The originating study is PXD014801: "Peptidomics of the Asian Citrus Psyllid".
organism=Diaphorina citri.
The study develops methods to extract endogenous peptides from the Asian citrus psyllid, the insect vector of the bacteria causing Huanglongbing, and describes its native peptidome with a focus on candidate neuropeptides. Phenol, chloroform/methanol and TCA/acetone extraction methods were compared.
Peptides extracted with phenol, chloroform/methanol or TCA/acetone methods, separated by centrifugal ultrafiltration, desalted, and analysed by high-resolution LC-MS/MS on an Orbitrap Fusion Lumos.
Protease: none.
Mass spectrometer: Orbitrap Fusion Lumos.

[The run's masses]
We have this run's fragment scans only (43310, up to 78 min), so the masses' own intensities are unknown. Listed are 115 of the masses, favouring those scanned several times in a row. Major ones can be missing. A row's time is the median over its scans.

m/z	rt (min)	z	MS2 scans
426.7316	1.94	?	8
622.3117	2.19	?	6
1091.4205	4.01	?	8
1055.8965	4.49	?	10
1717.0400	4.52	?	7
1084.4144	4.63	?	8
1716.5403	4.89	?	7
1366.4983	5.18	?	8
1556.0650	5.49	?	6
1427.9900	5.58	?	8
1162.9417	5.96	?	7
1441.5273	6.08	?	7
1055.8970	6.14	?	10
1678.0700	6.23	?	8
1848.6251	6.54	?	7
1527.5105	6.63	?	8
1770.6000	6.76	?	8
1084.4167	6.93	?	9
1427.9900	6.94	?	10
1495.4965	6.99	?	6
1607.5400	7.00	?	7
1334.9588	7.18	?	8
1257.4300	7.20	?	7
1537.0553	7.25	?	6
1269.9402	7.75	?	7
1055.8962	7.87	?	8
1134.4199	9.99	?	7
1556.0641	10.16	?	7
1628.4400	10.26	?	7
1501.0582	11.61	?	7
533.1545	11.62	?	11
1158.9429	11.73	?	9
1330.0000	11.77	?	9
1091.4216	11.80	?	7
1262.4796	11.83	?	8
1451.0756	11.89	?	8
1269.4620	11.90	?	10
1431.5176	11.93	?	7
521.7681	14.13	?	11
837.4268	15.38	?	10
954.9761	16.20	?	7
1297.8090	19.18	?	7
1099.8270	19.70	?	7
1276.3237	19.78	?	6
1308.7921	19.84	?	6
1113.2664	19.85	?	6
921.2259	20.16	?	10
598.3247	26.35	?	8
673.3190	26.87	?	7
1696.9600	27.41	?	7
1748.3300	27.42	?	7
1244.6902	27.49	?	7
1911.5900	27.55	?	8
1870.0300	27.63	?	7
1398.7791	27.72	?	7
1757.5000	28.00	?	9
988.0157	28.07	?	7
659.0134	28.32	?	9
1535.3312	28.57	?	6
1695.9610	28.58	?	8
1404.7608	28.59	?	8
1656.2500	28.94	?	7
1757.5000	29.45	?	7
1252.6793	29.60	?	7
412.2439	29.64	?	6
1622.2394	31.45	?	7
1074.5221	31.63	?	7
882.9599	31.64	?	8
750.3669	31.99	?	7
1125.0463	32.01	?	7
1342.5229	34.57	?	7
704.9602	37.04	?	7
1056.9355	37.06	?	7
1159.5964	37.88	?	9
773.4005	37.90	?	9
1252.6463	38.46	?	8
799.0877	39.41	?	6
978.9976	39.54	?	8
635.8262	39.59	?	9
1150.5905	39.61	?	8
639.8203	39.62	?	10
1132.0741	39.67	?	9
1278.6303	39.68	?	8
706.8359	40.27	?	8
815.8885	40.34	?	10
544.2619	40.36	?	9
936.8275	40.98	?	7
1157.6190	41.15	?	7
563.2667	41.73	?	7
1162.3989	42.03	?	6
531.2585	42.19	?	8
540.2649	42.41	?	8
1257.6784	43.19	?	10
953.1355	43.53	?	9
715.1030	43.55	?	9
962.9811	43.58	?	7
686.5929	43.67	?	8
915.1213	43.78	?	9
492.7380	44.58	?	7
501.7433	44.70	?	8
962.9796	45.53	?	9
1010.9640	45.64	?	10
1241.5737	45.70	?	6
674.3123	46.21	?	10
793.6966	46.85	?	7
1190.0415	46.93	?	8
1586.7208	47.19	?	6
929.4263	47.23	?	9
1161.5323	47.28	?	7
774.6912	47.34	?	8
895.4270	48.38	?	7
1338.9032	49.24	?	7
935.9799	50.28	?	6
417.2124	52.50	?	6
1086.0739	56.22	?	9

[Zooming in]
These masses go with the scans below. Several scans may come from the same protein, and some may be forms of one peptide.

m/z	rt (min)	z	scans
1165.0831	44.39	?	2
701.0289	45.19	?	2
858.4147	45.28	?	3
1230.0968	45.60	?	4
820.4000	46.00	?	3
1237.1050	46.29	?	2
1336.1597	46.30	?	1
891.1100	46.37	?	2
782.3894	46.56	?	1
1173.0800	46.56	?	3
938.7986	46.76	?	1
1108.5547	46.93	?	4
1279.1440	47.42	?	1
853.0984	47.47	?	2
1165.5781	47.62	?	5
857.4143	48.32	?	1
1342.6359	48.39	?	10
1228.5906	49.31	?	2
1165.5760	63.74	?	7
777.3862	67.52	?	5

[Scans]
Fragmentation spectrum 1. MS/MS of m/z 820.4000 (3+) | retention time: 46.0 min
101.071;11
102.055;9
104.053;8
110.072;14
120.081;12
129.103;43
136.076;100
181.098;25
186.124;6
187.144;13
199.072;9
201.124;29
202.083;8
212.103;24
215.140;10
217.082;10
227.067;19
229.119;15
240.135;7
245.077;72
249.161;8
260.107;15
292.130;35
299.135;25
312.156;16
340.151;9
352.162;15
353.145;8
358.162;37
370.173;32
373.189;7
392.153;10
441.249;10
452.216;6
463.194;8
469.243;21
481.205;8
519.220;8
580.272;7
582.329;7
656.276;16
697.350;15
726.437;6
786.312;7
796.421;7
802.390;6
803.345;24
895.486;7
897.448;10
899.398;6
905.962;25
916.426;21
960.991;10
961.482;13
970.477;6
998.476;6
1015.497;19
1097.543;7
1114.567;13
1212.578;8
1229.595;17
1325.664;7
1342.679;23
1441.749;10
Peak assignments: 519.220 = y4, 656.276 = y5, 803.345 = y6, 916.426 = y7, 1015.497 = y8, 1114.567 = y9, 1229.595 = y10, 1342.679 = y11, 1441.749 = y12, 905.962 = y16^2, 245.077 = b2, 358.162 = b3, 786.312 = y6-NH3, 899.398 = y7-NH3, 998.476 = y8-NH3, 1097.543 = y9-NH3, 897.448 = y16-NH3^2, 960.991 = y17-H2O^2, 961.482 = y17-NH3^2, 227.067 = b2-H2O, 340.151 = b3-H2O, 102.055 = a1, 217.082 = a2, 201.124 = internal-DI-CO, 202.083 = internal-NS, 212.103 = internal-PN, 229.119 = internal-DI, 292.130 = internal-YQ, 299.135 = internal-PNS, 370.173 = internal-PNSA, 469.243 = internal-PNSAV, 582.329 = internal-PNSAVL, 101.071 = Q immonium, 110.072 = H immonium, 120.081 = F immonium, 136.076 = Y immonium
Matches:
- EDIYQPNSAVLDVVIFHRDDN, 99%

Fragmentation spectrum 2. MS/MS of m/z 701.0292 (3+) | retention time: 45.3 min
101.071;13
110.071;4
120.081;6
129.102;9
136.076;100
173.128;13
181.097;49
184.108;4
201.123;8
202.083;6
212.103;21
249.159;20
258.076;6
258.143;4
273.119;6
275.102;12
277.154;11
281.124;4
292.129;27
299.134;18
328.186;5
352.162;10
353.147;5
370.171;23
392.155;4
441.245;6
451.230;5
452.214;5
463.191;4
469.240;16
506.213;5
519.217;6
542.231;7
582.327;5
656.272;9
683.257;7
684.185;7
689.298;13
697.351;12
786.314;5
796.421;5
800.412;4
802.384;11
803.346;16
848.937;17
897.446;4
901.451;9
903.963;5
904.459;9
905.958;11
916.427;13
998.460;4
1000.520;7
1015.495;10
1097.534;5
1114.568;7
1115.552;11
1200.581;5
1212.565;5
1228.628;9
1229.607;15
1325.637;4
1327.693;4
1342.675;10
Peak assignments: 542.231 = y4, 689.298 = y5, 802.384 = y6, 901.451 = y7, 451.230 = y7^2, 1000.520 = y8, 1115.552 = y9, 1228.628 = y10, 1327.693 = y11, 800.412 = y14^2, 848.937 = y15^2, 277.154 = b2, 1097.534 = y9-H2O, 903.963 = y16-H2O^2, 904.459 = y16-NH3^2, 249.159 = a2, 258.143 = internal-SAV, 273.119 = internal-NSA, 281.124 = internal-PNS-H2O, 299.134 = internal-PNS, 328.186 = internal-VLD, 370.171 = internal-PNSA, 469.240 = internal-PNSAV, 582.327 = internal-PNSAVL, 101.071 = Q immonium, 110.071 = H immonium, 120.081 = F immonium, 136.076 = Y immonium
Matches:
- IYQPNSAVLDVVIFHRDD, 99%

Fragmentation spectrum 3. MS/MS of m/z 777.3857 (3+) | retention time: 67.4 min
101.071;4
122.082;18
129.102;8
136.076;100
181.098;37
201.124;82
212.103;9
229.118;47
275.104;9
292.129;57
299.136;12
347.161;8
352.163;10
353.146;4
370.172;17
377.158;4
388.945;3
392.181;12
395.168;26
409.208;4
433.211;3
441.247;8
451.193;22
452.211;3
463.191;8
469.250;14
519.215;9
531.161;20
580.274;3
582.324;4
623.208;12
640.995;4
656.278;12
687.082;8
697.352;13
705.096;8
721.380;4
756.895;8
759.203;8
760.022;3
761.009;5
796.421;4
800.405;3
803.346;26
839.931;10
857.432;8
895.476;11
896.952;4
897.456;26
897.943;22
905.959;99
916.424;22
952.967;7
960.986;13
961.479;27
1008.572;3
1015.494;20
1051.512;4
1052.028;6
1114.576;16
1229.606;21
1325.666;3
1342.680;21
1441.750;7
Against scan 1, this peptide measures about 129.04 Da lighter. Shared peaks include that scan's y6, y7, y8, y9, y10, y11, y12 and y16^2. Moved by the same mass: that scan's b3 to 229.118 (b2 here).
Peak assignments: 519.215 = y4, 656.278 = y5, 803.346 = y6, 916.424 = y7, 1015.494 = y8, 1114.576 = y9, 1229.606 = y10, 1342.680 = y11, 1441.750 = y12, 721.380 = y12^2, 756.895 = y13^2, 800.405 = y14^2, 857.432 = y15^2, 905.959 = y16^2, 1051.512 = y18^2, 229.118 = b2, 392.181 = b3, 1325.666 = y11-NH3, 896.952 = y16-H2O^2, 960.986 = y17-H2O^2, 961.479 = y17-NH3^2, 897.456 = b16-H2O^2, 897.943 = b16-NH3^2, 201.124 = a2, 212.103 = internal-PN, 292.129 = internal-YQ, 299.136 = internal-PNS, 370.172 = internal-PNSA, 582.324 = internal-PNSAVL, 101.071 = Q immonium, 136.076 = Y immonium
Matches:
- DIYQPNSAVLDVVIFHRDDN, 99%

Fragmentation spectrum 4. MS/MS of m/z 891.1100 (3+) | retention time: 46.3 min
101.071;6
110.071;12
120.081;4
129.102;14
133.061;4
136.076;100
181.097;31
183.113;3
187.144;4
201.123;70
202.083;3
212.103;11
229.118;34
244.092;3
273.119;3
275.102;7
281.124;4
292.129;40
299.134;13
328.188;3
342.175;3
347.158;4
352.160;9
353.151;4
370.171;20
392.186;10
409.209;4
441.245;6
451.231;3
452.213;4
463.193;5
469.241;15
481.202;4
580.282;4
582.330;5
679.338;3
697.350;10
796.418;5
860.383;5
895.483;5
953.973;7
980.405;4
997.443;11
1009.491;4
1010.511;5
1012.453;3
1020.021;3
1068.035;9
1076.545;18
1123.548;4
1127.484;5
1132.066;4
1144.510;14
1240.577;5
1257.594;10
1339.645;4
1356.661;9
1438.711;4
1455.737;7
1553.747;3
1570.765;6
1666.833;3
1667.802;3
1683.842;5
Against scan 3, the neutral mass is about 341.17 Da heavier. The peaks in common include scan 3's b2 and b3. Moved by the same mass: scan 3's y4 to 860.383 (y7 here), y5 to 997.443 (y8 here), y6 to 1144.510 (y9 here), y7 to 1257.594 (y10 here), y8 to 1356.661 (y11 here).
Peak assignments: 133.061 = y1, 860.383 = y7, 997.443 = y8, 1144.510 = y9, 1257.594 = y10, 1356.661 = y11, 1455.737 = y12, 1570.765 = y13, 1683.842 = y14, 1076.545 = y19^2, 229.118 = b2, 392.186 = b3, 342.175 = y3-H2O, 1127.484 = y9-NH3, 1240.577 = y10-NH3, 1339.645 = y11-NH3, 1438.711 = y12-NH3, 1553.747 = y13-NH3, 1068.035 = y19-NH3^2, 1132.066 = y20-NH3^2, 201.123 = a2, 202.083 = internal-NS, 212.103 = internal-PN, 273.119 = internal-NSA, 281.124 = internal-PNS-H2O, 292.129 = internal-YQ, 299.134 = internal-PNS, 328.188 = internal-VLD, 370.171 = internal-PNSA, 469.241 = internal-PNSAV, 101.071 = Q immonium, 110.071 = H immonium, 120.081 = F immonium, 136.076 = Y immonium
Matches:
- DIYQPNSAVLDVVIFHRDDNNIN, 99%

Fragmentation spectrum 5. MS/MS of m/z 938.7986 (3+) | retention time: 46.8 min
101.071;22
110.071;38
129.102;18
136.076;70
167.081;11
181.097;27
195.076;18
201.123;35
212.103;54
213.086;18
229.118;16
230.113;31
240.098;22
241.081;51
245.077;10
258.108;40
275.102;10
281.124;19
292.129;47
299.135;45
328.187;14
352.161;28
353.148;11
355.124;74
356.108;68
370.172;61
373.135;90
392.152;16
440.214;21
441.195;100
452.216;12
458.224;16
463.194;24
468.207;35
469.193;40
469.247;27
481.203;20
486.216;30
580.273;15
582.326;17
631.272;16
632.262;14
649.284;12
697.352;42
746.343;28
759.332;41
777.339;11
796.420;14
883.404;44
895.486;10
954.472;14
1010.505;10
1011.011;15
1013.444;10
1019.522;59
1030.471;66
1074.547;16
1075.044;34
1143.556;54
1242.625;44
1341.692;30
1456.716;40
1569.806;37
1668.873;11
Peak assignments: 746.343 = y6, 883.404 = y7, 1030.471 = y8, 1143.556 = y9, 1242.625 = y10, 1341.692 = y11, 1456.716 = y12, 1569.806 = y13, 1668.873 = y14, 1019.522 = y18^2, 258.108 = b2, 373.135 = b3, 486.216 = b4, 649.284 = b5, 777.339 = b6, 229.118 = y2-NH3, 1013.444 = y8-NH3, 1011.011 = y18-NH3^2, 1074.547 = y19-H2O^2, 1075.044 = y19-NH3^2, 240.098 = b2-H2O, 241.081 = b2-NH3, 355.124 = b3-H2O, 356.108 = b3-NH3, 468.207 = b4-H2O, 469.193 = b4-NH3, 631.272 = b5-H2O, 632.262 = b5-NH3, 759.332 = b6-H2O, 101.071 = a1, 230.113 = a2, 458.224 = a4, 212.103 = internal-PN, 245.077 = internal-ED, 281.124 = internal-PNS-H2O, 292.129 = internal-YQ, 299.135 = internal-PNS, 328.187 = internal-VLD, 370.172 = internal-PNSA, 582.326 = internal-PNSAVL, 110.071 = H immonium, 136.076 = Y immonium
Matches:
- QEDIYQPNSAVLDVVIFHRDDNNI, 99%

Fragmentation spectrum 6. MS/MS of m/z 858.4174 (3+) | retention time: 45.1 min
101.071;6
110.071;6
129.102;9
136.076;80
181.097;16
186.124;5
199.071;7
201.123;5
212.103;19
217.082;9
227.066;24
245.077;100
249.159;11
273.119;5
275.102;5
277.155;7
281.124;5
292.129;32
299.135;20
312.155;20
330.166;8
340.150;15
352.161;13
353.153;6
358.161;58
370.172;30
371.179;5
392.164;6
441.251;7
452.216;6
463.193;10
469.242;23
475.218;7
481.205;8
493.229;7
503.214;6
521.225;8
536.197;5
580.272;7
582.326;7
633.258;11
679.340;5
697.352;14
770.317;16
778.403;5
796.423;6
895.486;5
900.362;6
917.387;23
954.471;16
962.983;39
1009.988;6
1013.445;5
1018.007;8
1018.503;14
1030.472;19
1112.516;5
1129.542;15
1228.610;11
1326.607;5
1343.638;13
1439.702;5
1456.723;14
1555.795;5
Against scan 1, the neutral mass is about 114.05 Da heavier. Shared peaks include scan 1's b2 and b3. Moved by the same mass: that scan's y4 to 633.258 (y5 here), y5 to 770.317 (y6 here), y6 to 917.387 (y7 here), y7 to 1030.472 (y8 here), y8 to 1129.542 (y9 here).
Peak assignments: 633.258 = y5, 770.317 = y6, 917.387 = y7, 1030.472 = y8, 1129.542 = y9, 1228.610 = y10, 1343.638 = y11, 1456.723 = y12, 1555.795 = y13, 778.403 = y13^2, 962.983 = y17^2, 245.077 = b2, 358.161 = b3, 521.225 = b4, 900.362 = y7-NH3, 1013.445 = y8-NH3, 1112.516 = y9-NH3, 1326.607 = y11-NH3, 1439.702 = y12-NH3, 954.471 = y17-NH3^2, 1018.007 = y18-H2O^2, 1018.503 = y18-NH3^2, 227.066 = b2-H2O, 340.150 = b3-H2O, 503.214 = b4-H2O, 217.082 = a2, 330.166 = a3, 493.229 = a4, 212.103 = internal-PN, 249.159 = internal-IY-CO, 273.119 = internal-NSA, 277.155 = internal-IY, 281.124 = internal-PNS-H2O, 292.129 = internal-YQ, 299.135 = internal-PNS, 370.172 = internal-PNSA, 469.242 = internal-PNSAV, 582.326 = internal-PNSAVL, 101.071 = Q immonium, 110.071 = H immonium, 136.076 = Y immonium
Matches:
- EDIYQPNSAVLDVVIFHRDDNN, 99%

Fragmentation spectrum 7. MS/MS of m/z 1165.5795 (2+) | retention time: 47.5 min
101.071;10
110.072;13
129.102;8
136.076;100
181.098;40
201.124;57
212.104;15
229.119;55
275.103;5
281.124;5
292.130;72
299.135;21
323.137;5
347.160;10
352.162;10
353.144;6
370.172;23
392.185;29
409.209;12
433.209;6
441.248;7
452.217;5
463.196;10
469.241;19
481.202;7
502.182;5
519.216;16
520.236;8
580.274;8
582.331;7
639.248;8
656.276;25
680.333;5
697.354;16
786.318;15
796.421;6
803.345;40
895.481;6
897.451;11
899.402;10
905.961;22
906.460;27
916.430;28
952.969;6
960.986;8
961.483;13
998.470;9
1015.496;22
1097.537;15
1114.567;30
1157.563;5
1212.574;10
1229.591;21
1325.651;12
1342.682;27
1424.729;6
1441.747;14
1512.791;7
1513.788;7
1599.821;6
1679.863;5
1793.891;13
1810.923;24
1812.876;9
The same neutral mass as scan 3, in a different charge state, but 20 min earlier. Recurring here: scan 3's y6, y7, y8, y9, y10, y11, y12 and y16^2.
Peak assignments: 519.216 = y4, 656.276 = y5, 803.345 = y6, 916.430 = y7, 1015.496 = y8, 1114.567 = y9, 1229.591 = y10, 1342.682 = y11, 1441.747 = y12, 1512.791 = y13, 1599.821 = y14, 1810.923 = y16, 905.961 = y16^2, 229.119 = b2, 392.185 = b3, 520.236 = b4, 906.460 = b16^2, 639.248 = y5-NH3, 786.318 = y6-NH3, 899.402 = y7-NH3, 998.470 = y8-NH3, 1097.537 = y9-NH3, 1212.574 = y10-NH3, 1325.651 = y11-NH3, 1424.729 = y12-NH3, 960.986 = y17-H2O^2, 961.483 = y17-NH3^2, 201.124 = a2, 212.104 = internal-PN, 281.124 = internal-PNS-H2O, 292.130 = internal-YQ, 299.135 = internal-PNS, 370.172 = internal-PNSA, 469.241 = internal-PNSAV, 101.071 = Q immonium, 110.072 = H immonium, 136.076 = Y immonium, 1513.788 = y13 isotope
Matches:
- DIYQPNSAVLDVVIFHRDDN, 99%

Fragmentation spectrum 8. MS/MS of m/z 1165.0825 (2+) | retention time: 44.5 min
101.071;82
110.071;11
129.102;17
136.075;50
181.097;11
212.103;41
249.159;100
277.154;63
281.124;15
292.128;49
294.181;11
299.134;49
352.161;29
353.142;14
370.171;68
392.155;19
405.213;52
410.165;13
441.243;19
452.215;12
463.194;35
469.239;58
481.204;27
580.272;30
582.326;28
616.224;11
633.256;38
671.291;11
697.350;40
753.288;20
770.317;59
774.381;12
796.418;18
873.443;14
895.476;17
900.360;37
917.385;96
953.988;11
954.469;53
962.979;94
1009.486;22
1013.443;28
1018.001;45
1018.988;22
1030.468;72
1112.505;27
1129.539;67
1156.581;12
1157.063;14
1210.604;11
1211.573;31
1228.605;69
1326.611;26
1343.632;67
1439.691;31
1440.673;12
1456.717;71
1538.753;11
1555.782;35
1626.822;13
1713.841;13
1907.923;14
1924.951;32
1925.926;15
Against scan 2, the neutral mass is about 228.08 Da heavier. The peaks in common include scan 2's b2. Shifted by that mass: that scan's y4 to 770.317 (y6 here), y5 to 917.385 (y7 here), y6 to 1030.468 (y8 here), y7 to 1129.539 (y9 here), y8 to 1228.605 (y10 here).
Peak assignments: 633.256 = y5, 770.317 = y6, 917.385 = y7, 1030.468 = y8, 1129.539 = y9, 1228.605 = y10, 1343.632 = y11, 1456.717 = y12, 1555.782 = y13, 1626.822 = y14, 1713.841 = y15, 1924.951 = y17, 962.979 = y17^2, 277.154 = b2, 405.213 = b3, 774.381 = b7, 873.443 = b8, 753.288 = y6-NH3, 900.360 = y7-NH3, 1013.443 = y8-NH3, 1112.505 = y9-NH3, 1210.604 = y10-H2O, 1211.573 = y10-NH3, 1326.611 = y11-NH3, 1439.691 = y12-NH3, 1538.753 = y13-NH3, 1907.923 = y17-NH3, 954.469 = y17-NH3^2, 1018.001 = y18-H2O^2, 249.159 = a2, 212.103 = internal-PN, 281.124 = internal-PNS-H2O, 292.128 = internal-YQ, 299.134 = internal-PNS, 370.171 = internal-PNSA, 469.239 = internal-PNSAV, 582.326 = internal-PNSAVL, 101.071 = Q immonium, 110.071 = H immonium, 136.075 = Y immonium
Matches:
- IYQPNSAVLDVVIFHRDDNN, 99%

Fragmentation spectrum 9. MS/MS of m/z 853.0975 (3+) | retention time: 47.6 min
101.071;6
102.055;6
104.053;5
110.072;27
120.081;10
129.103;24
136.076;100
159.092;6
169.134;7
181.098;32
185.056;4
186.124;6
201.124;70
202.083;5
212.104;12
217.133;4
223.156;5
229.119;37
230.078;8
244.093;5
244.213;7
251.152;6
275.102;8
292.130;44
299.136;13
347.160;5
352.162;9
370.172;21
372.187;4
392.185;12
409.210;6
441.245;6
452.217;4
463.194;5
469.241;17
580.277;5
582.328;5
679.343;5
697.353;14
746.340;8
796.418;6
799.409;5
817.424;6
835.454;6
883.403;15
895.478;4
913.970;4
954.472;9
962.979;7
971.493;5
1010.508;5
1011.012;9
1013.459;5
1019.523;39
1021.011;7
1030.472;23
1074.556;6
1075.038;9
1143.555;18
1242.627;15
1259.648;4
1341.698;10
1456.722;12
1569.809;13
Relative to scan 4, the neutral mass is about 114.04 Da lighter. The peaks in common include that scan's b2 and b3. Moved by the same mass: that scan's y7 to 746.340 (y6 here), y8 to 883.403 (y7 here), y9 to 1030.472 (y8 here), y10 to 1143.555 (y9 here), y11 to 1242.627 (y10 here).
Peak assignments: 746.340 = y6, 883.403 = y7, 1030.472 = y8, 1143.555 = y9, 1242.627 = y10, 1341.698 = y11, 1456.722 = y12, 1569.809 = y13, 913.970 = y16^2, 1019.523 = y18^2, 229.119 = b2, 392.185 = b3, 1010.508 = y18-H2O^2, 1011.012 = y18-NH3^2, 1074.556 = y19-H2O^2, 1075.038 = y19-NH3^2, 201.124 = a2, 202.083 = internal-NS, 212.104 = internal-PN, 230.078 = internal-DN, 292.130 = internal-YQ, 299.136 = internal-PNS, 370.172 = internal-PNSA, 372.187 = internal-NSAV, 469.241 = internal-PNSAV, 582.328 = internal-PNSAVL, 101.071 = Q immonium, 110.072 = H immonium, 120.081 = F immonium, 136.076 = Y immonium
Matches:
- DIYQPNSAVLDVVIFHRDDNNI, 99%

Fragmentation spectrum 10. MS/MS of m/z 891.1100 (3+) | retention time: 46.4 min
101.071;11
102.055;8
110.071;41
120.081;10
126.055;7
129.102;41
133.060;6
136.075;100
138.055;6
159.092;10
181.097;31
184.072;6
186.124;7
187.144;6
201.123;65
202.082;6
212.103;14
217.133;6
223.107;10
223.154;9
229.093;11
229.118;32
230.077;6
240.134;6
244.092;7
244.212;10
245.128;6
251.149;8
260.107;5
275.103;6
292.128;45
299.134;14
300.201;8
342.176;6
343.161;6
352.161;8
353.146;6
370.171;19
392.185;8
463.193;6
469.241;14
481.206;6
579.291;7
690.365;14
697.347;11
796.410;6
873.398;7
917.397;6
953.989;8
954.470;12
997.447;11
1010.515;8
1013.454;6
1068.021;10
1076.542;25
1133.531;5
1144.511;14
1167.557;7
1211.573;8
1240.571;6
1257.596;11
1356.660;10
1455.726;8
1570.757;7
Same precursor as scan 4 and at about the same time. The peaks in common include that scan's y1, y8, y9, y10, y11, y12, y13 and y19^2.
Peak assignments: 133.060 = y1, 997.447 = y8, 1144.511 = y9, 1257.596 = y10, 1356.660 = y11, 1455.726 = y12, 1570.757 = y13, 1076.542 = y19^2, 229.118 = b2, 392.185 = b3, 342.176 = y3-H2O, 343.161 = y3-NH3, 1240.571 = y10-NH3, 1068.021 = y19-NH3^2, 201.123 = a2, 184.072 = internal-NS-H2O, 202.082 = internal-NS, 212.103 = internal-PN, 229.093 = internal-NN, 230.077 = internal-DN, 292.128 = internal-YQ, 299.134 = internal-PNS, 370.171 = internal-PNSA, 469.241 = internal-PNSAV, 101.071 = Q immonium, 110.071 = H immonium, 120.081 = F immonium, 136.075 = Y immonium
Matches:
- DIYQPNSAVLDVVIFHRDDNNIN, 90%

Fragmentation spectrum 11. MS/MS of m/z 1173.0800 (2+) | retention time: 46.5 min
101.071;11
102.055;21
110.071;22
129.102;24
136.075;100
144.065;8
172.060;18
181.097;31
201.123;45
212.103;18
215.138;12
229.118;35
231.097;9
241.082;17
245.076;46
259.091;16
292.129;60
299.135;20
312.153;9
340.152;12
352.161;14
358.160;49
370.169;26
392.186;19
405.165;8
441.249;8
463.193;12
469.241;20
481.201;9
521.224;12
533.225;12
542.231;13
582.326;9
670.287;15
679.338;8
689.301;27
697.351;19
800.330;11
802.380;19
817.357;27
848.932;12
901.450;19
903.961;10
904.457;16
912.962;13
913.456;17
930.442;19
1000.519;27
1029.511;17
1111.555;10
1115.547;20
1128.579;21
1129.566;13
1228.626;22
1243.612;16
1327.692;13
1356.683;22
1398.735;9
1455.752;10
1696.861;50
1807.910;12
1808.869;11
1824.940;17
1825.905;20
Against scan 1, this peptide measures about 114.03 Da lighter. Recurring here: that scan's b2 and b3. Shifted by that mass: scan 1's y5 to 542.231 (y4 here), y6 to 689.301 (y5 here), y7 to 802.380 (y6 here), y8 to 901.450 (y7 here), y9 to 1000.519 (y8 here).
Peak assignments: 542.231 = y4, 689.301 = y5, 802.380 = y6, 901.450 = y7, 1000.519 = y8, 1115.547 = y9, 1228.626 = y10, 1327.692 = y11, 1398.735 = y12, 1696.861 = y15, 848.932 = y15^2, 912.962 = y16^2, 245.076 = b2, 358.160 = b3, 521.224 = b4, 1807.910 = y16-NH3, 903.961 = y16-H2O^2, 904.457 = y16-NH3^2, 340.152 = b3-H2O, 102.055 = a1, 201.123 = internal-DI-CO, 212.103 = internal-PN, 229.118 = internal-DI, 292.129 = internal-YQ, 299.135 = internal-PNS, 370.169 = internal-PNSA, 469.241 = internal-PNSAV, 582.326 = internal-PNSAVL, 101.071 = Q immonium, 110.071 = H immonium, 136.075 = Y immonium, 913.456 = y16^2 isotope
Matches:
- EDIYQPNSAVLDVVIFHRDD, 99%

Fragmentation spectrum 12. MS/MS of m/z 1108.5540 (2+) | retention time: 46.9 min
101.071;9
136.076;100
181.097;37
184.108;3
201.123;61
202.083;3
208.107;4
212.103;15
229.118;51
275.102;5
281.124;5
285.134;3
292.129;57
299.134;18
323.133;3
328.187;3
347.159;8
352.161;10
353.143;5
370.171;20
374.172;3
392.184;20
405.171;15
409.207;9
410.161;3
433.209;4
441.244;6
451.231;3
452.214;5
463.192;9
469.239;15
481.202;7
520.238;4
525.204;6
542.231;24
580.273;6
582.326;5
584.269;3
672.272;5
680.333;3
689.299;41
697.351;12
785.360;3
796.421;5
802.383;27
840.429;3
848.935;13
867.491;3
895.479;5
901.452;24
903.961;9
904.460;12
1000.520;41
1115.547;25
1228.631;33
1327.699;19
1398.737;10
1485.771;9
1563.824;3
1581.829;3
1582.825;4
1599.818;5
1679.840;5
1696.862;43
Against scan 3, the neutral mass is about 114.04 Da lighter. Recurring here: scan 3's b2 and b3. Moved by the same mass: scan 3's y4 to 405.171 (y3 here), y5 to 542.231 (y4 here), y6 to 689.299 (y5 here), y7 to 802.383 (y6 here), y8 to 901.452 (y7 here).
Peak assignments: 405.171 = y3, 542.231 = y4, 689.299 = y5, 802.383 = y6, 901.452 = y7, 1000.520 = y8, 1115.547 = y9, 1228.631 = y10, 1327.699 = y11, 1398.737 = y12, 1485.771 = y13, 1599.818 = y14, 1696.862 = y15, 848.935 = y15^2, 229.118 = b2, 392.184 = b3, 520.238 = b4, 525.204 = y4-NH3, 672.272 = y5-NH3, 785.360 = y6-NH3, 1679.840 = y15-NH3, 840.429 = y15-NH3^2, 903.961 = y16-H2O^2, 904.460 = y16-NH3^2, 374.172 = b3-H2O, 201.123 = a2, 184.108 = internal-PN-CO, 202.083 = internal-NS, 212.103 = internal-PN, 281.124 = internal-PNS-H2O, 285.134 = internal-FH, 292.129 = internal-YQ, 299.134 = internal-PNS, 328.187 = internal-VLD, 370.171 = internal-PNSA, 469.239 = internal-PNSAV, 582.326 = internal-PNSAVL, 101.071 = Q immonium, 136.076 = Y immonium
Matches:
- DIYQPNSAVLDVVIFHRDD, 99%

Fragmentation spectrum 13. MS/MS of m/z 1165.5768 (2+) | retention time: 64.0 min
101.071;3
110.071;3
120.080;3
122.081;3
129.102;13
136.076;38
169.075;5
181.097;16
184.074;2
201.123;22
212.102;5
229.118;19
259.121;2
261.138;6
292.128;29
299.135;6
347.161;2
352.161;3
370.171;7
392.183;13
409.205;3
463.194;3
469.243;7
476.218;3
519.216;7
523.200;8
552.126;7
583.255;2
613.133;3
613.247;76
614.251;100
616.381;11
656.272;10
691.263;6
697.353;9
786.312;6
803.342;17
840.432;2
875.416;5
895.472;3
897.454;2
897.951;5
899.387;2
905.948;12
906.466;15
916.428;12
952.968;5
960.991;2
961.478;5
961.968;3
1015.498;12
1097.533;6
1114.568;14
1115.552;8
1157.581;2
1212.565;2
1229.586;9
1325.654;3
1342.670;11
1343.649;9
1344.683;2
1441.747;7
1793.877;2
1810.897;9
Same neutral mass as scan 3, in a different charge state, but 3 min earlier. Shared peaks include scan 3's y6, y7, y8, y9, y10, y11, y12 and y16^2.
Peak assignments: 519.216 = y4, 656.272 = y5, 803.342 = y6, 916.428 = y7, 1015.498 = y8, 1114.568 = y9, 1229.586 = y10, 1342.670 = y11, 1441.747 = y12, 1810.897 = y16, 905.948 = y16^2, 229.118 = b2, 392.183 = b3, 906.466 = b16^2, 786.312 = y6-NH3, 899.387 = y7-NH3, 1097.533 = y9-NH3, 1212.565 = y10-NH3, 1325.654 = y11-NH3, 1793.877 = y16-NH3, 960.991 = y17-H2O^2, 961.478 = y17-NH3^2, 897.454 = b16-H2O^2, 897.951 = b16-NH3^2, 201.123 = a2, 212.102 = internal-PN, 292.128 = internal-YQ, 299.135 = internal-PNS, 370.171 = internal-PNSA, 469.243 = internal-PNSAV, 101.071 = Q immonium, 110.071 = H immonium, 120.080 = F immonium, 136.076 = Y immonium
Matches:
- DIYQPNSAVLDVVIFHRDDN, 99%

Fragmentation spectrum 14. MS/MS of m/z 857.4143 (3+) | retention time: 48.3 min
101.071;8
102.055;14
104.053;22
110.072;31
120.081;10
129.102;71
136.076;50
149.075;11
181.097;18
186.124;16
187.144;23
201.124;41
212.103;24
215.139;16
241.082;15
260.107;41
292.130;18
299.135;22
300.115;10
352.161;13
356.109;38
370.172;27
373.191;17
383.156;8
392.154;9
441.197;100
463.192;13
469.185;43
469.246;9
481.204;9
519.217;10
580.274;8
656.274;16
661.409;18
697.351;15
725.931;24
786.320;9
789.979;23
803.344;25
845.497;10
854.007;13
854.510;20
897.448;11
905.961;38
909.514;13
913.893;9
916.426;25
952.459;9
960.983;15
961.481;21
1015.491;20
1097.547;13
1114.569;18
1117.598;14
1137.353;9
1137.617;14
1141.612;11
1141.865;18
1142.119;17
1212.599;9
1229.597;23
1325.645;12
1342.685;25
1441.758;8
Compared with scan 1, the neutral mass is about 111.04 Da heavier. The peaks in common include scan 1's y6, y7, y8, y9, y10, y11, y12 and y16^2.
Peak assignments: 519.217 = y4, 260.107 = y4^2, 656.274 = y5, 803.344 = y6, 916.426 = y7, 1015.491 = y8, 1114.569 = y9, 1229.597 = y10, 1342.685 = y11, 1441.758 = y12, 905.961 = y16^2, 241.082 = b2, 356.109 = b3, 786.320 = y6-NH3, 1097.547 = y9-NH3, 1325.645 = y11-NH3, 897.448 = y16-NH3^2, 960.983 = y17-H2O^2, 961.481 = y17-NH3^2, 212.103 = internal-PN, 292.130 = internal-YQ, 299.135 = internal-PNS, 370.172 = internal-PNSA, 101.071 = Q immonium, 102.055 = E immonium, 110.072 = H immonium, 120.081 = F immonium, 136.076 = Y immonium
Matches:
- (pyro)-QEDIYQPNSAVLDVVIFHRDDN, 99%

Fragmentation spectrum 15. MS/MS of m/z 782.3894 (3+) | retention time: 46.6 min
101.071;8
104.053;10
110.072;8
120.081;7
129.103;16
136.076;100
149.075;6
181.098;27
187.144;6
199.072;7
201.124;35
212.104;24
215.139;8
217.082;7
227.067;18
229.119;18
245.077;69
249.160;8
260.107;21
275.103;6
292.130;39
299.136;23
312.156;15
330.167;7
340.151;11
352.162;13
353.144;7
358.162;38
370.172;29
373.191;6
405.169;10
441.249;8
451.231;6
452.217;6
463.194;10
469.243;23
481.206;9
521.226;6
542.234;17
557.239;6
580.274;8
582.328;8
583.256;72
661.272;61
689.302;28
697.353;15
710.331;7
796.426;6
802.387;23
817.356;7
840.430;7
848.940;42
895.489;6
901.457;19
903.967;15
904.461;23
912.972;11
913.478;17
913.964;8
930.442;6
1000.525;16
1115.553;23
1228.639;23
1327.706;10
The same neutral mass as scan 11, in a different charge state and at about the same time. Shared peaks include scan 11's y6, y7, y8, y9, y10, y11, y15^2 and y16^2.
Peak assignments: 542.234 = y4, 689.302 = y5, 802.387 = y6, 901.457 = y7, 451.231 = y7^2, 1000.525 = y8, 1115.553 = y9, 1228.639 = y10, 1327.706 = y11, 848.940 = y15^2, 912.972 = y16^2, 245.077 = b2, 358.162 = b3, 521.226 = b4, 840.430 = y15-NH3^2, 903.967 = y16-H2O^2, 904.461 = y16-NH3^2, 227.067 = b2-H2O, 340.151 = b3-H2O, 217.082 = a2, 330.167 = a3, 201.124 = internal-DI-CO, 212.104 = internal-PN, 229.119 = internal-DI, 292.130 = internal-YQ, 299.136 = internal-PNS, 370.172 = internal-PNSA, 469.243 = internal-PNSAV, 582.328 = internal-PNSAVL, 101.071 = Q immonium, 110.072 = H immonium, 120.081 = F immonium, 136.076 = Y immonium, 913.478 = y16^2 isotope
Matches:
- EDIYQPNSAVLDVVIFHRDD, 99%

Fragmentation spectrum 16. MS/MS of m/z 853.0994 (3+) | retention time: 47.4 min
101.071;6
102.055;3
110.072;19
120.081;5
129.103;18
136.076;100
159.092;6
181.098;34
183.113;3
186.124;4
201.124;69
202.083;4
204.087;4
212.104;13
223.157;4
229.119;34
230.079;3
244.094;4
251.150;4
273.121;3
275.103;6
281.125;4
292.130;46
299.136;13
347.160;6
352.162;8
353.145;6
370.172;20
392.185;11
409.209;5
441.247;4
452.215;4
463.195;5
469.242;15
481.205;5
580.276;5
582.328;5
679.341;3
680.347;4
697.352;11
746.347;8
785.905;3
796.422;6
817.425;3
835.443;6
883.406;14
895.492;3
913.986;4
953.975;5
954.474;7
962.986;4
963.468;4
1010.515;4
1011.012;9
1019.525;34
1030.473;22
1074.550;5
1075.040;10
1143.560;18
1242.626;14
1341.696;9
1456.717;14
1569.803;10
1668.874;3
The same precursor as scan 9 and at about the same time. Shared peaks include scan 9's y8, y9, y10, y11, y12, y13, y16^2 and y18^2.
Peak assignments: 746.347 = y6, 883.406 = y7, 1030.473 = y8, 1143.560 = y9, 1242.626 = y10, 1341.696 = y11, 1456.717 = y12, 1569.803 = y13, 1668.874 = y14, 913.986 = y16^2, 1019.525 = y18^2, 229.119 = b2, 392.185 = b3, 1010.515 = y18-H2O^2, 1011.012 = y18-NH3^2, 1074.550 = y19-H2O^2, 1075.040 = y19-NH3^2, 201.124 = a2, 202.083 = internal-NS, 212.104 = internal-PN, 230.079 = internal-DN, 273.121 = internal-NSA, 281.125 = internal-PNS-H2O, 292.130 = internal-YQ, 299.136 = internal-PNS, 370.172 = internal-PNSA, 469.242 = internal-PNSAV, 582.328 = internal-PNSAVL, 101.071 = Q immonium, 110.072 = H immonium, 120.081 = F immonium, 136.076 = Y immonium
Matches:
- DIYQPNSAVLDVVIFHRDDNNI, 99%

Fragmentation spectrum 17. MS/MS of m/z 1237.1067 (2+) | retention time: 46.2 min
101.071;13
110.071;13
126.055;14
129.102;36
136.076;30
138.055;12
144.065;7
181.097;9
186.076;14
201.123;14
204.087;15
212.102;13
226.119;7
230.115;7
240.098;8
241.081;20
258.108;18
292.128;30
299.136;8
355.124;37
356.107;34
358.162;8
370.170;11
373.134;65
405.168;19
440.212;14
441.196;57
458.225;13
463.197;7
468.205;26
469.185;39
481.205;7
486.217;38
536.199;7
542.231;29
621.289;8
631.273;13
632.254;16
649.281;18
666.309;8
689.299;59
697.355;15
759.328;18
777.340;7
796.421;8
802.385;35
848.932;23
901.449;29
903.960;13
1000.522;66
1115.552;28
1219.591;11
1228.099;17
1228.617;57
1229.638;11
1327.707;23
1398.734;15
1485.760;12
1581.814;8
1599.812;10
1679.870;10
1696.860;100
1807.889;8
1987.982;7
Against scan 15, the neutral mass is about 128.05 Da heavier. Shared peaks include scan 15's y5, y6, y7, y8, y9, y10, y11 and y15^2. Moved by the same mass: scan 15's b2 to 373.134 (b3 here), b3 to 486.217 (b4 here), b4 to 649.281 (b5 here).
Peak assignments: 405.168 = y3, 542.231 = y4, 689.299 = y5, 802.385 = y6, 901.449 = y7, 1000.522 = y8, 1115.552 = y9, 1228.617 = y10, 1327.707 = y11, 1398.734 = y12, 1485.760 = y13, 1599.812 = y14, 1696.860 = y15, 848.932 = y15^2, 1987.982 = y17, 258.108 = b2, 373.134 = b3, 486.217 = b4, 649.281 = b5, 777.340 = b6, 1581.814 = y14-H2O, 1807.889 = y16-NH3, 903.960 = y16-H2O^2, 240.098 = b2-H2O, 241.081 = b2-NH3, 355.124 = b3-H2O, 356.107 = b3-NH3, 468.205 = b4-H2O, 469.185 = b4-NH3, 631.273 = b5-H2O, 632.254 = b5-NH3, 759.328 = b6-H2O, 101.071 = a1, 230.115 = a2, 458.225 = a4, 621.289 = a5, 1228.099 = prec-H2O^2, 212.102 = internal-PN, 226.119 = internal-QP, 292.128 = internal-YQ, 299.136 = internal-PNS, 358.162 = internal-EDI, 370.170 = internal-PNSA, 110.071 = H immonium, 136.076 = Y immonium
Matches:
- QEDIYQPNSAVLDVVIFHRDD, 99%

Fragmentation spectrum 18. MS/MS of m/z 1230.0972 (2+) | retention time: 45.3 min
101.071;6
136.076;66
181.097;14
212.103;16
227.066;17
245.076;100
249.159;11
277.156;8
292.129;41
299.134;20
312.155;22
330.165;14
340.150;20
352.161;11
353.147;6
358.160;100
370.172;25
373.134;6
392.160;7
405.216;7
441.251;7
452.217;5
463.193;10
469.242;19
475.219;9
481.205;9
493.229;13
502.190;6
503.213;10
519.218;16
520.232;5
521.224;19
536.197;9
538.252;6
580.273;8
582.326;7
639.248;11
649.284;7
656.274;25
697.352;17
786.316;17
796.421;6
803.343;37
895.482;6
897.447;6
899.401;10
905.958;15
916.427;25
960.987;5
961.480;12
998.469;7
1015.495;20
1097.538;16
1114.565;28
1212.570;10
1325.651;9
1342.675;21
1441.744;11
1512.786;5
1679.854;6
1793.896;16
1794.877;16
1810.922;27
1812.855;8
The same neutral mass as scan 1, in a different charge state. Shared peaks include scan 1's y5, y6, y7, y8, y9, y11, y12 and y16^2.
Peak assignments: 519.218 = y4, 656.274 = y5, 803.343 = y6, 916.427 = y7, 1015.495 = y8, 1114.565 = y9, 1342.675 = y11, 1441.744 = y12, 1512.786 = y13, 1810.922 = y16, 905.958 = y16^2, 245.076 = b2, 358.160 = b3, 521.224 = b4, 649.284 = b5, 502.190 = y4-NH3, 639.248 = y5-NH3, 786.316 = y6-NH3, 899.401 = y7-NH3, 998.469 = y8-NH3, 1097.538 = y9-NH3, 1325.651 = y11-NH3, 1793.896 = y16-NH3, 897.447 = y16-NH3^2, 960.987 = y17-H2O^2, 961.480 = y17-NH3^2, 227.066 = b2-H2O, 340.150 = b3-H2O, 503.213 = b4-H2O, 330.165 = a3, 493.229 = a4, 212.103 = internal-PN, 249.159 = internal-IY-CO, 277.156 = internal-IY, 292.129 = internal-YQ, 299.134 = internal-PNS, 370.172 = internal-PNSA, 405.216 = internal-IYQ, 469.242 = internal-PNSAV, 582.326 = internal-PNSAVL, 101.071 = Q immonium, 136.076 = Y immonium
Matches:
- EDIYQPNSAVLDVVIFHRDDN, 99%

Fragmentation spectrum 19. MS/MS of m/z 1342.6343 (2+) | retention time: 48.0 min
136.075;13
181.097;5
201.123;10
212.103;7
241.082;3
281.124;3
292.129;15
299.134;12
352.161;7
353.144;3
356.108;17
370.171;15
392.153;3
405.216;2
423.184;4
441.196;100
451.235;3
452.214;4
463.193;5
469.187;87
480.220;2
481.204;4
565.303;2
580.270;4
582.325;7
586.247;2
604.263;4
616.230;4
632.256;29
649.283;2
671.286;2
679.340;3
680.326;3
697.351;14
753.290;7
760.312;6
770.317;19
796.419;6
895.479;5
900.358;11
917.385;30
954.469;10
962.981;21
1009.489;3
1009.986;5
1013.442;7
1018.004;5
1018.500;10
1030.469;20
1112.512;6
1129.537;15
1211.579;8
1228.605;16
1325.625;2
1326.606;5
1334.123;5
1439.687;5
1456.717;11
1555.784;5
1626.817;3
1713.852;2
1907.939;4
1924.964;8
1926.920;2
Against scan 14, the neutral mass is about 114.03 Da heavier. Shared peaks include that scan's b2 and b3. Shifted by that mass: that scan's y5 to 770.317 (y6 here), y6 to 917.385 (y7 here), y7 to 1030.469 (y8 here), y8 to 1129.537 (y9 here), y9 to 1228.605 (y10 here).
Peak assignments: 770.317 = y6, 917.385 = y7, 1030.469 = y8, 1129.537 = y9, 1228.605 = y10, 1456.717 = y12, 1555.784 = y13, 1626.817 = y14, 1713.852 = y15, 1924.964 = y17, 962.981 = y17^2, 241.082 = b2, 356.108 = b3, 469.187 = b4, 632.256 = b5, 760.312 = b6, 616.230 = y5-NH3, 753.290 = y6-NH3, 900.358 = y7-NH3, 1013.442 = y8-NH3, 1112.512 = y9-NH3, 1211.579 = y10-NH3, 1325.625 = y11-H2O, 1326.606 = y11-NH3, 1439.687 = y12-NH3, 1907.939 = y17-NH3, 954.469 = y17-NH3^2, 1018.500 = y18-NH3^2, 441.196 = a4, 604.263 = a5, 1334.123 = prec-NH3^2, 212.103 = internal-PN, 281.124 = internal-PNS-H2O, 292.129 = internal-YQ, 299.134 = internal-PNS, 370.171 = internal-PNSA, 405.216 = internal-IYQ, 582.325 = internal-PNSAVL, 136.075 = Y immonium
Matches:
- (pyro)-QEDIYQPNSAVLDVVIFHRDDNN, 99%

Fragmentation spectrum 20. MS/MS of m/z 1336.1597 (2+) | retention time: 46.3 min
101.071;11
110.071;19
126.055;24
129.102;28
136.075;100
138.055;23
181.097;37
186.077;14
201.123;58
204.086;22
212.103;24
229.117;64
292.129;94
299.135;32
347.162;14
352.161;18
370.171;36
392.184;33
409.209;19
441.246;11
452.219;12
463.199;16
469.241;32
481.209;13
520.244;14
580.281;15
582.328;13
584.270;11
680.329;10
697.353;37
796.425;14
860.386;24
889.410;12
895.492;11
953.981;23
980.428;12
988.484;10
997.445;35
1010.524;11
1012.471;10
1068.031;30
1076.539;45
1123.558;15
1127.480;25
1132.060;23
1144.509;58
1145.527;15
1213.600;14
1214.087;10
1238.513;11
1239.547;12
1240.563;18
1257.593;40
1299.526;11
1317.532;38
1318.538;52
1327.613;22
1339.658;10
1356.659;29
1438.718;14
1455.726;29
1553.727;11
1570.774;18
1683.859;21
Same neutral mass as scan 4, in a different charge state and at about the same time. Recurring here: scan 4's y8, y9, y10, y11, y12, y13, y14 and y19^2.
Peak assignments: 860.386 = y7, 997.445 = y8, 1144.509 = y9, 1257.593 = y10, 1356.659 = y11, 1455.726 = y12, 1570.774 = y13, 1683.859 = y14, 1076.539 = y19^2, 229.117 = b2, 392.184 = b3, 520.244 = b4, 889.410 = b8, 988.484 = b9, 1213.600 = b21^2, 980.428 = y8-NH3, 1127.480 = y9-NH3, 1240.563 = y10-NH3, 1339.658 = y11-NH3, 1438.718 = y12-NH3, 1553.727 = y13-NH3, 1068.031 = y19-NH3^2, 1132.060 = y20-NH3^2, 201.123 = a2, 212.103 = internal-PN, 292.129 = internal-YQ, 299.135 = internal-PNS, 370.171 = internal-PNSA, 469.241 = internal-PNSAV, 582.328 = internal-PNSAVL, 101.071 = Q immonium, 110.071 = H immonium, 136.075 = Y immonium
Matches:
- DIYQPNSAVLDVVIFHRDDNNIN, 99%

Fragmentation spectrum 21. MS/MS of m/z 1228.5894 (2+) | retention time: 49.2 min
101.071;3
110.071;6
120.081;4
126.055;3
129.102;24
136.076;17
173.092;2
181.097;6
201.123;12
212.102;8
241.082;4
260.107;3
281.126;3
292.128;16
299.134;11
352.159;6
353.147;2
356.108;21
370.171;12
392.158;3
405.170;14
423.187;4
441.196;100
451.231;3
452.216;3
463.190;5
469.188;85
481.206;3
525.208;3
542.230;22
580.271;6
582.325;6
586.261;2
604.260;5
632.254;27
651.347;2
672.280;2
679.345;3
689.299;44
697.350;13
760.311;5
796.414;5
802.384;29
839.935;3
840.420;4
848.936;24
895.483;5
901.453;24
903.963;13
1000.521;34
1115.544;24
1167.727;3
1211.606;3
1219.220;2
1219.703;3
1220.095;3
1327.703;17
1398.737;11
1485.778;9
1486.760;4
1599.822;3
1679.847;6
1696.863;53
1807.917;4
Against scan 17, this peptide measures about 17.03 Da lighter. Shared peaks include that scan's y8, y9, y11, y12, y13, y14, y15 and y15^2. Shifted by that mass: that scan's b3 to 356.108, b4 to 469.188, b5 to 632.254, b6 to 760.311.
Peak assignments: 405.170 = y3, 542.230 = y4, 689.299 = y5, 802.384 = y6, 901.453 = y7, 1000.521 = y8, 1115.544 = y9, 1327.703 = y11, 1398.737 = y12, 1485.778 = y13, 1599.822 = y14, 1696.863 = y15, 848.936 = y15^2, 241.082 = b2, 356.108 = b3, 469.188 = b4, 632.254 = b5, 760.311 = b6, 525.208 = y4-NH3, 672.280 = y5-NH3, 1211.606 = y10-NH3, 1679.847 = y15-NH3, 839.935 = y15-H2O^2, 840.420 = y15-NH3^2, 1807.917 = y16-NH3, 903.963 = y16-H2O^2, 441.196 = a4, 604.260 = a5, 212.102 = internal-PN, 281.126 = internal-PNS-H2O, 292.128 = internal-YQ, 299.134 = internal-PNS, 370.171 = internal-PNSA, 582.325 = internal-PNSAVL, 101.071 = Q immonium, 110.071 = H immonium, 120.081 = F immonium, 136.076 = Y immonium
Matches:
- (pyro)-QEDIYQPNSAVLDVVIFHRDD, 99%

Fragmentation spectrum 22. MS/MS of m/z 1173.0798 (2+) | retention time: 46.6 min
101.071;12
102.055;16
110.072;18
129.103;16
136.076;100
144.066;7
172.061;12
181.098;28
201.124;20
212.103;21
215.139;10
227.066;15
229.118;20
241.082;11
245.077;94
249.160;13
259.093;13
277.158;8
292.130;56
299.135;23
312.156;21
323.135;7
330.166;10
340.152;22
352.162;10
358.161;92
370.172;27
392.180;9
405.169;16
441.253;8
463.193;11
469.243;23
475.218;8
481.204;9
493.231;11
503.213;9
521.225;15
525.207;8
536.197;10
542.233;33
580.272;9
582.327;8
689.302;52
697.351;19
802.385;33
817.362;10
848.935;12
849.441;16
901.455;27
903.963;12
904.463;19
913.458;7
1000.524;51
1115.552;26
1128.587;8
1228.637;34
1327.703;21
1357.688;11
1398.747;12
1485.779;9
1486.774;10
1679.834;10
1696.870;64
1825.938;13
Same precursor as scan 11 and at about the same time. Shared peaks include scan 11's y7, y8, y9, y10, y11, y12, y15 and y15^2.
Peak assignments: 542.233 = y4, 689.302 = y5, 802.385 = y6, 901.455 = y7, 1000.524 = y8, 1115.552 = y9, 1228.637 = y10, 1327.703 = y11, 1398.747 = y12, 1485.779 = y13, 1696.870 = y15, 848.935 = y15^2, 245.077 = b2, 358.161 = b3, 521.225 = b4, 525.207 = y4-NH3, 1679.834 = y15-NH3, 903.963 = y16-H2O^2, 904.463 = y16-NH3^2, 227.066 = b2-H2O, 340.152 = b3-H2O, 503.213 = b4-H2O, 102.055 = a1, 330.166 = a3, 493.231 = a4, 201.124 = internal-DI-CO, 212.103 = internal-PN, 229.118 = internal-DI, 292.130 = internal-YQ, 299.135 = internal-PNS, 370.172 = internal-PNSA, 392.180 = internal-DIY, 469.243 = internal-PNSAV, 582.327 = internal-PNSAVL, 101.071 = Q immonium, 110.072 = H immonium, 136.076 = Y immonium, 849.441 = y15^2 isotope, 1486.774 = y13 isotope
Matches:
- EDIYQPNSAVLDVVIFHRDD, 99%

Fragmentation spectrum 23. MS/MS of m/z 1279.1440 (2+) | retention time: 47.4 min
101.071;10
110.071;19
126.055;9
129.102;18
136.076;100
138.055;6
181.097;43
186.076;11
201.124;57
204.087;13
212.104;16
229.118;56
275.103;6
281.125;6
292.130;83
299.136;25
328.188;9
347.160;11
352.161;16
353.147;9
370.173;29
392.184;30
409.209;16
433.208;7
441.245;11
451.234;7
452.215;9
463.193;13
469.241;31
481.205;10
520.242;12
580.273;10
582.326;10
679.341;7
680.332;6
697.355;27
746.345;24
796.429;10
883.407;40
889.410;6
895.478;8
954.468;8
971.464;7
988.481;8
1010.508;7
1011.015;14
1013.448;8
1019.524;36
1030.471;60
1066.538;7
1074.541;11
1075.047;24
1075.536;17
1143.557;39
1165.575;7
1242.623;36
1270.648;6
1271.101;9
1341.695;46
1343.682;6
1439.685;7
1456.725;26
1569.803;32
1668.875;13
The same neutral mass as scan 9, in a different charge state and at about the same time. Shared peaks include scan 9's y7, y8, y9, y10, y11, y12, y13 and y18^2.
Peak assignments: 746.345 = y6, 883.407 = y7, 1030.471 = y8, 1143.557 = y9, 1242.623 = y10, 1341.695 = y11, 1456.725 = y12, 1569.803 = y13, 1668.875 = y14, 1019.524 = y18^2, 229.118 = b2, 392.184 = b3, 520.242 = b4, 889.410 = b8, 988.481 = b9, 1013.448 = y8-NH3, 1439.685 = y12-NH3, 1010.508 = y18-H2O^2, 1011.015 = y18-NH3^2, 1074.541 = y19-H2O^2, 1075.047 = y19-NH3^2, 201.124 = a2, 212.104 = internal-PN, 281.125 = internal-PNS-H2O, 292.130 = internal-YQ, 299.136 = internal-PNS, 328.188 = internal-VLD, 370.173 = internal-PNSA, 469.241 = internal-PNSAV, 582.326 = internal-PNSAVL, 101.071 = Q immonium, 110.071 = H immonium, 136.076 = Y immonium
Matches:
- DIYQPNSAVLDVVIFHRDDNNI, 99%

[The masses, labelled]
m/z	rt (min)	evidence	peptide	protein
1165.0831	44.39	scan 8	IYQPNSAVLDVVIFHRDDNN	Allergen Cr-PI (A0A1S4EI64)
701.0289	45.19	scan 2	IYQPNSAVLDVVIFHRDD	Allergen Cr-PI (A0A1S4EI64)
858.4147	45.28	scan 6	EDIYQPNSAVLDVVIFHRDDNN	Allergen Cr-PI (A0A1S4EI64)
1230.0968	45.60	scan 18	EDIYQPNSAVLDVVIFHRDDN	Allergen Cr-PI (A0A1S4EI64)
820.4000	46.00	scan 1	EDIYQPNSAVLDVVIFHRDDN	Allergen Cr-PI (A0A1S4EI64)
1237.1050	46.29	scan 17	QEDIYQPNSAVLDVVIFHRDD	Allergen Cr-PI (A0A1S4EI64)
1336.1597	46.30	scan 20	DIYQPNSAVLDVVIFHRDDNNIN	Allergen Cr-PI (A0A1S4EI64)
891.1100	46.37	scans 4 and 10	DIYQPNSAVLDVVIFHRDDNNIN	Allergen Cr-PI (A0A1S4EI64)
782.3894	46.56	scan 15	EDIYQPNSAVLDVVIFHRDD	Allergen Cr-PI (A0A1S4EI64)
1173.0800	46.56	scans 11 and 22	EDIYQPNSAVLDVVIFHRDD	Allergen Cr-PI (A0A1S4EI64)
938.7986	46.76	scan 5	QEDIYQPNSAVLDVVIFHRDDNNI	Allergen Cr-PI (A0A1S4EI64)
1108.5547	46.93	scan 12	DIYQPNSAVLDVVIFHRDD	Allergen Cr-PI (A0A1S4EI64)
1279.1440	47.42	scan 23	DIYQPNSAVLDVVIFHRDDNNI	Allergen Cr-PI (A0A1S4EI64)
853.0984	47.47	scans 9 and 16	DIYQPNSAVLDVVIFHRDDNNI	Allergen Cr-PI (A0A1S4EI64)
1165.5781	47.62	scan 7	DIYQPNSAVLDVVIFHRDDN	Allergen Cr-PI (A0A1S4EI64)
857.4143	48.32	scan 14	(pyro)-QEDIYQPNSAVLDVVIFHRDDN	Allergen Cr-PI (A0A1S4EI64)
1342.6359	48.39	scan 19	(pyro)-QEDIYQPNSAVLDVVIFHRDDNN	Allergen Cr-PI (A0A1S4EI64)
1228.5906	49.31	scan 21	(pyro)-QEDIYQPNSAVLDVVIFHRDD	Allergen Cr-PI (A0A1S4EI64)
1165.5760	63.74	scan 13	DIYQPNSAVLDVVIFHRDDN	Allergen Cr-PI (A0A1S4EI64)
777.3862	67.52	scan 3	DIYQPNSAVLDVVIFHRDDN	Allergen Cr-PI (A0A1S4EI64)

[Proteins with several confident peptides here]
- Scans 1, 2, 3, 4, 5, 6, 7, 8, 9, 10, 11, 12, 13, 14, 15, 16, 17, 18, 19, 20, 21, 22 and 23: 13 peptides of Allergen Cr-PI (LOC103514781, A0A1S4EI64). These scans cover residues 992-1016 of its 1078 residues.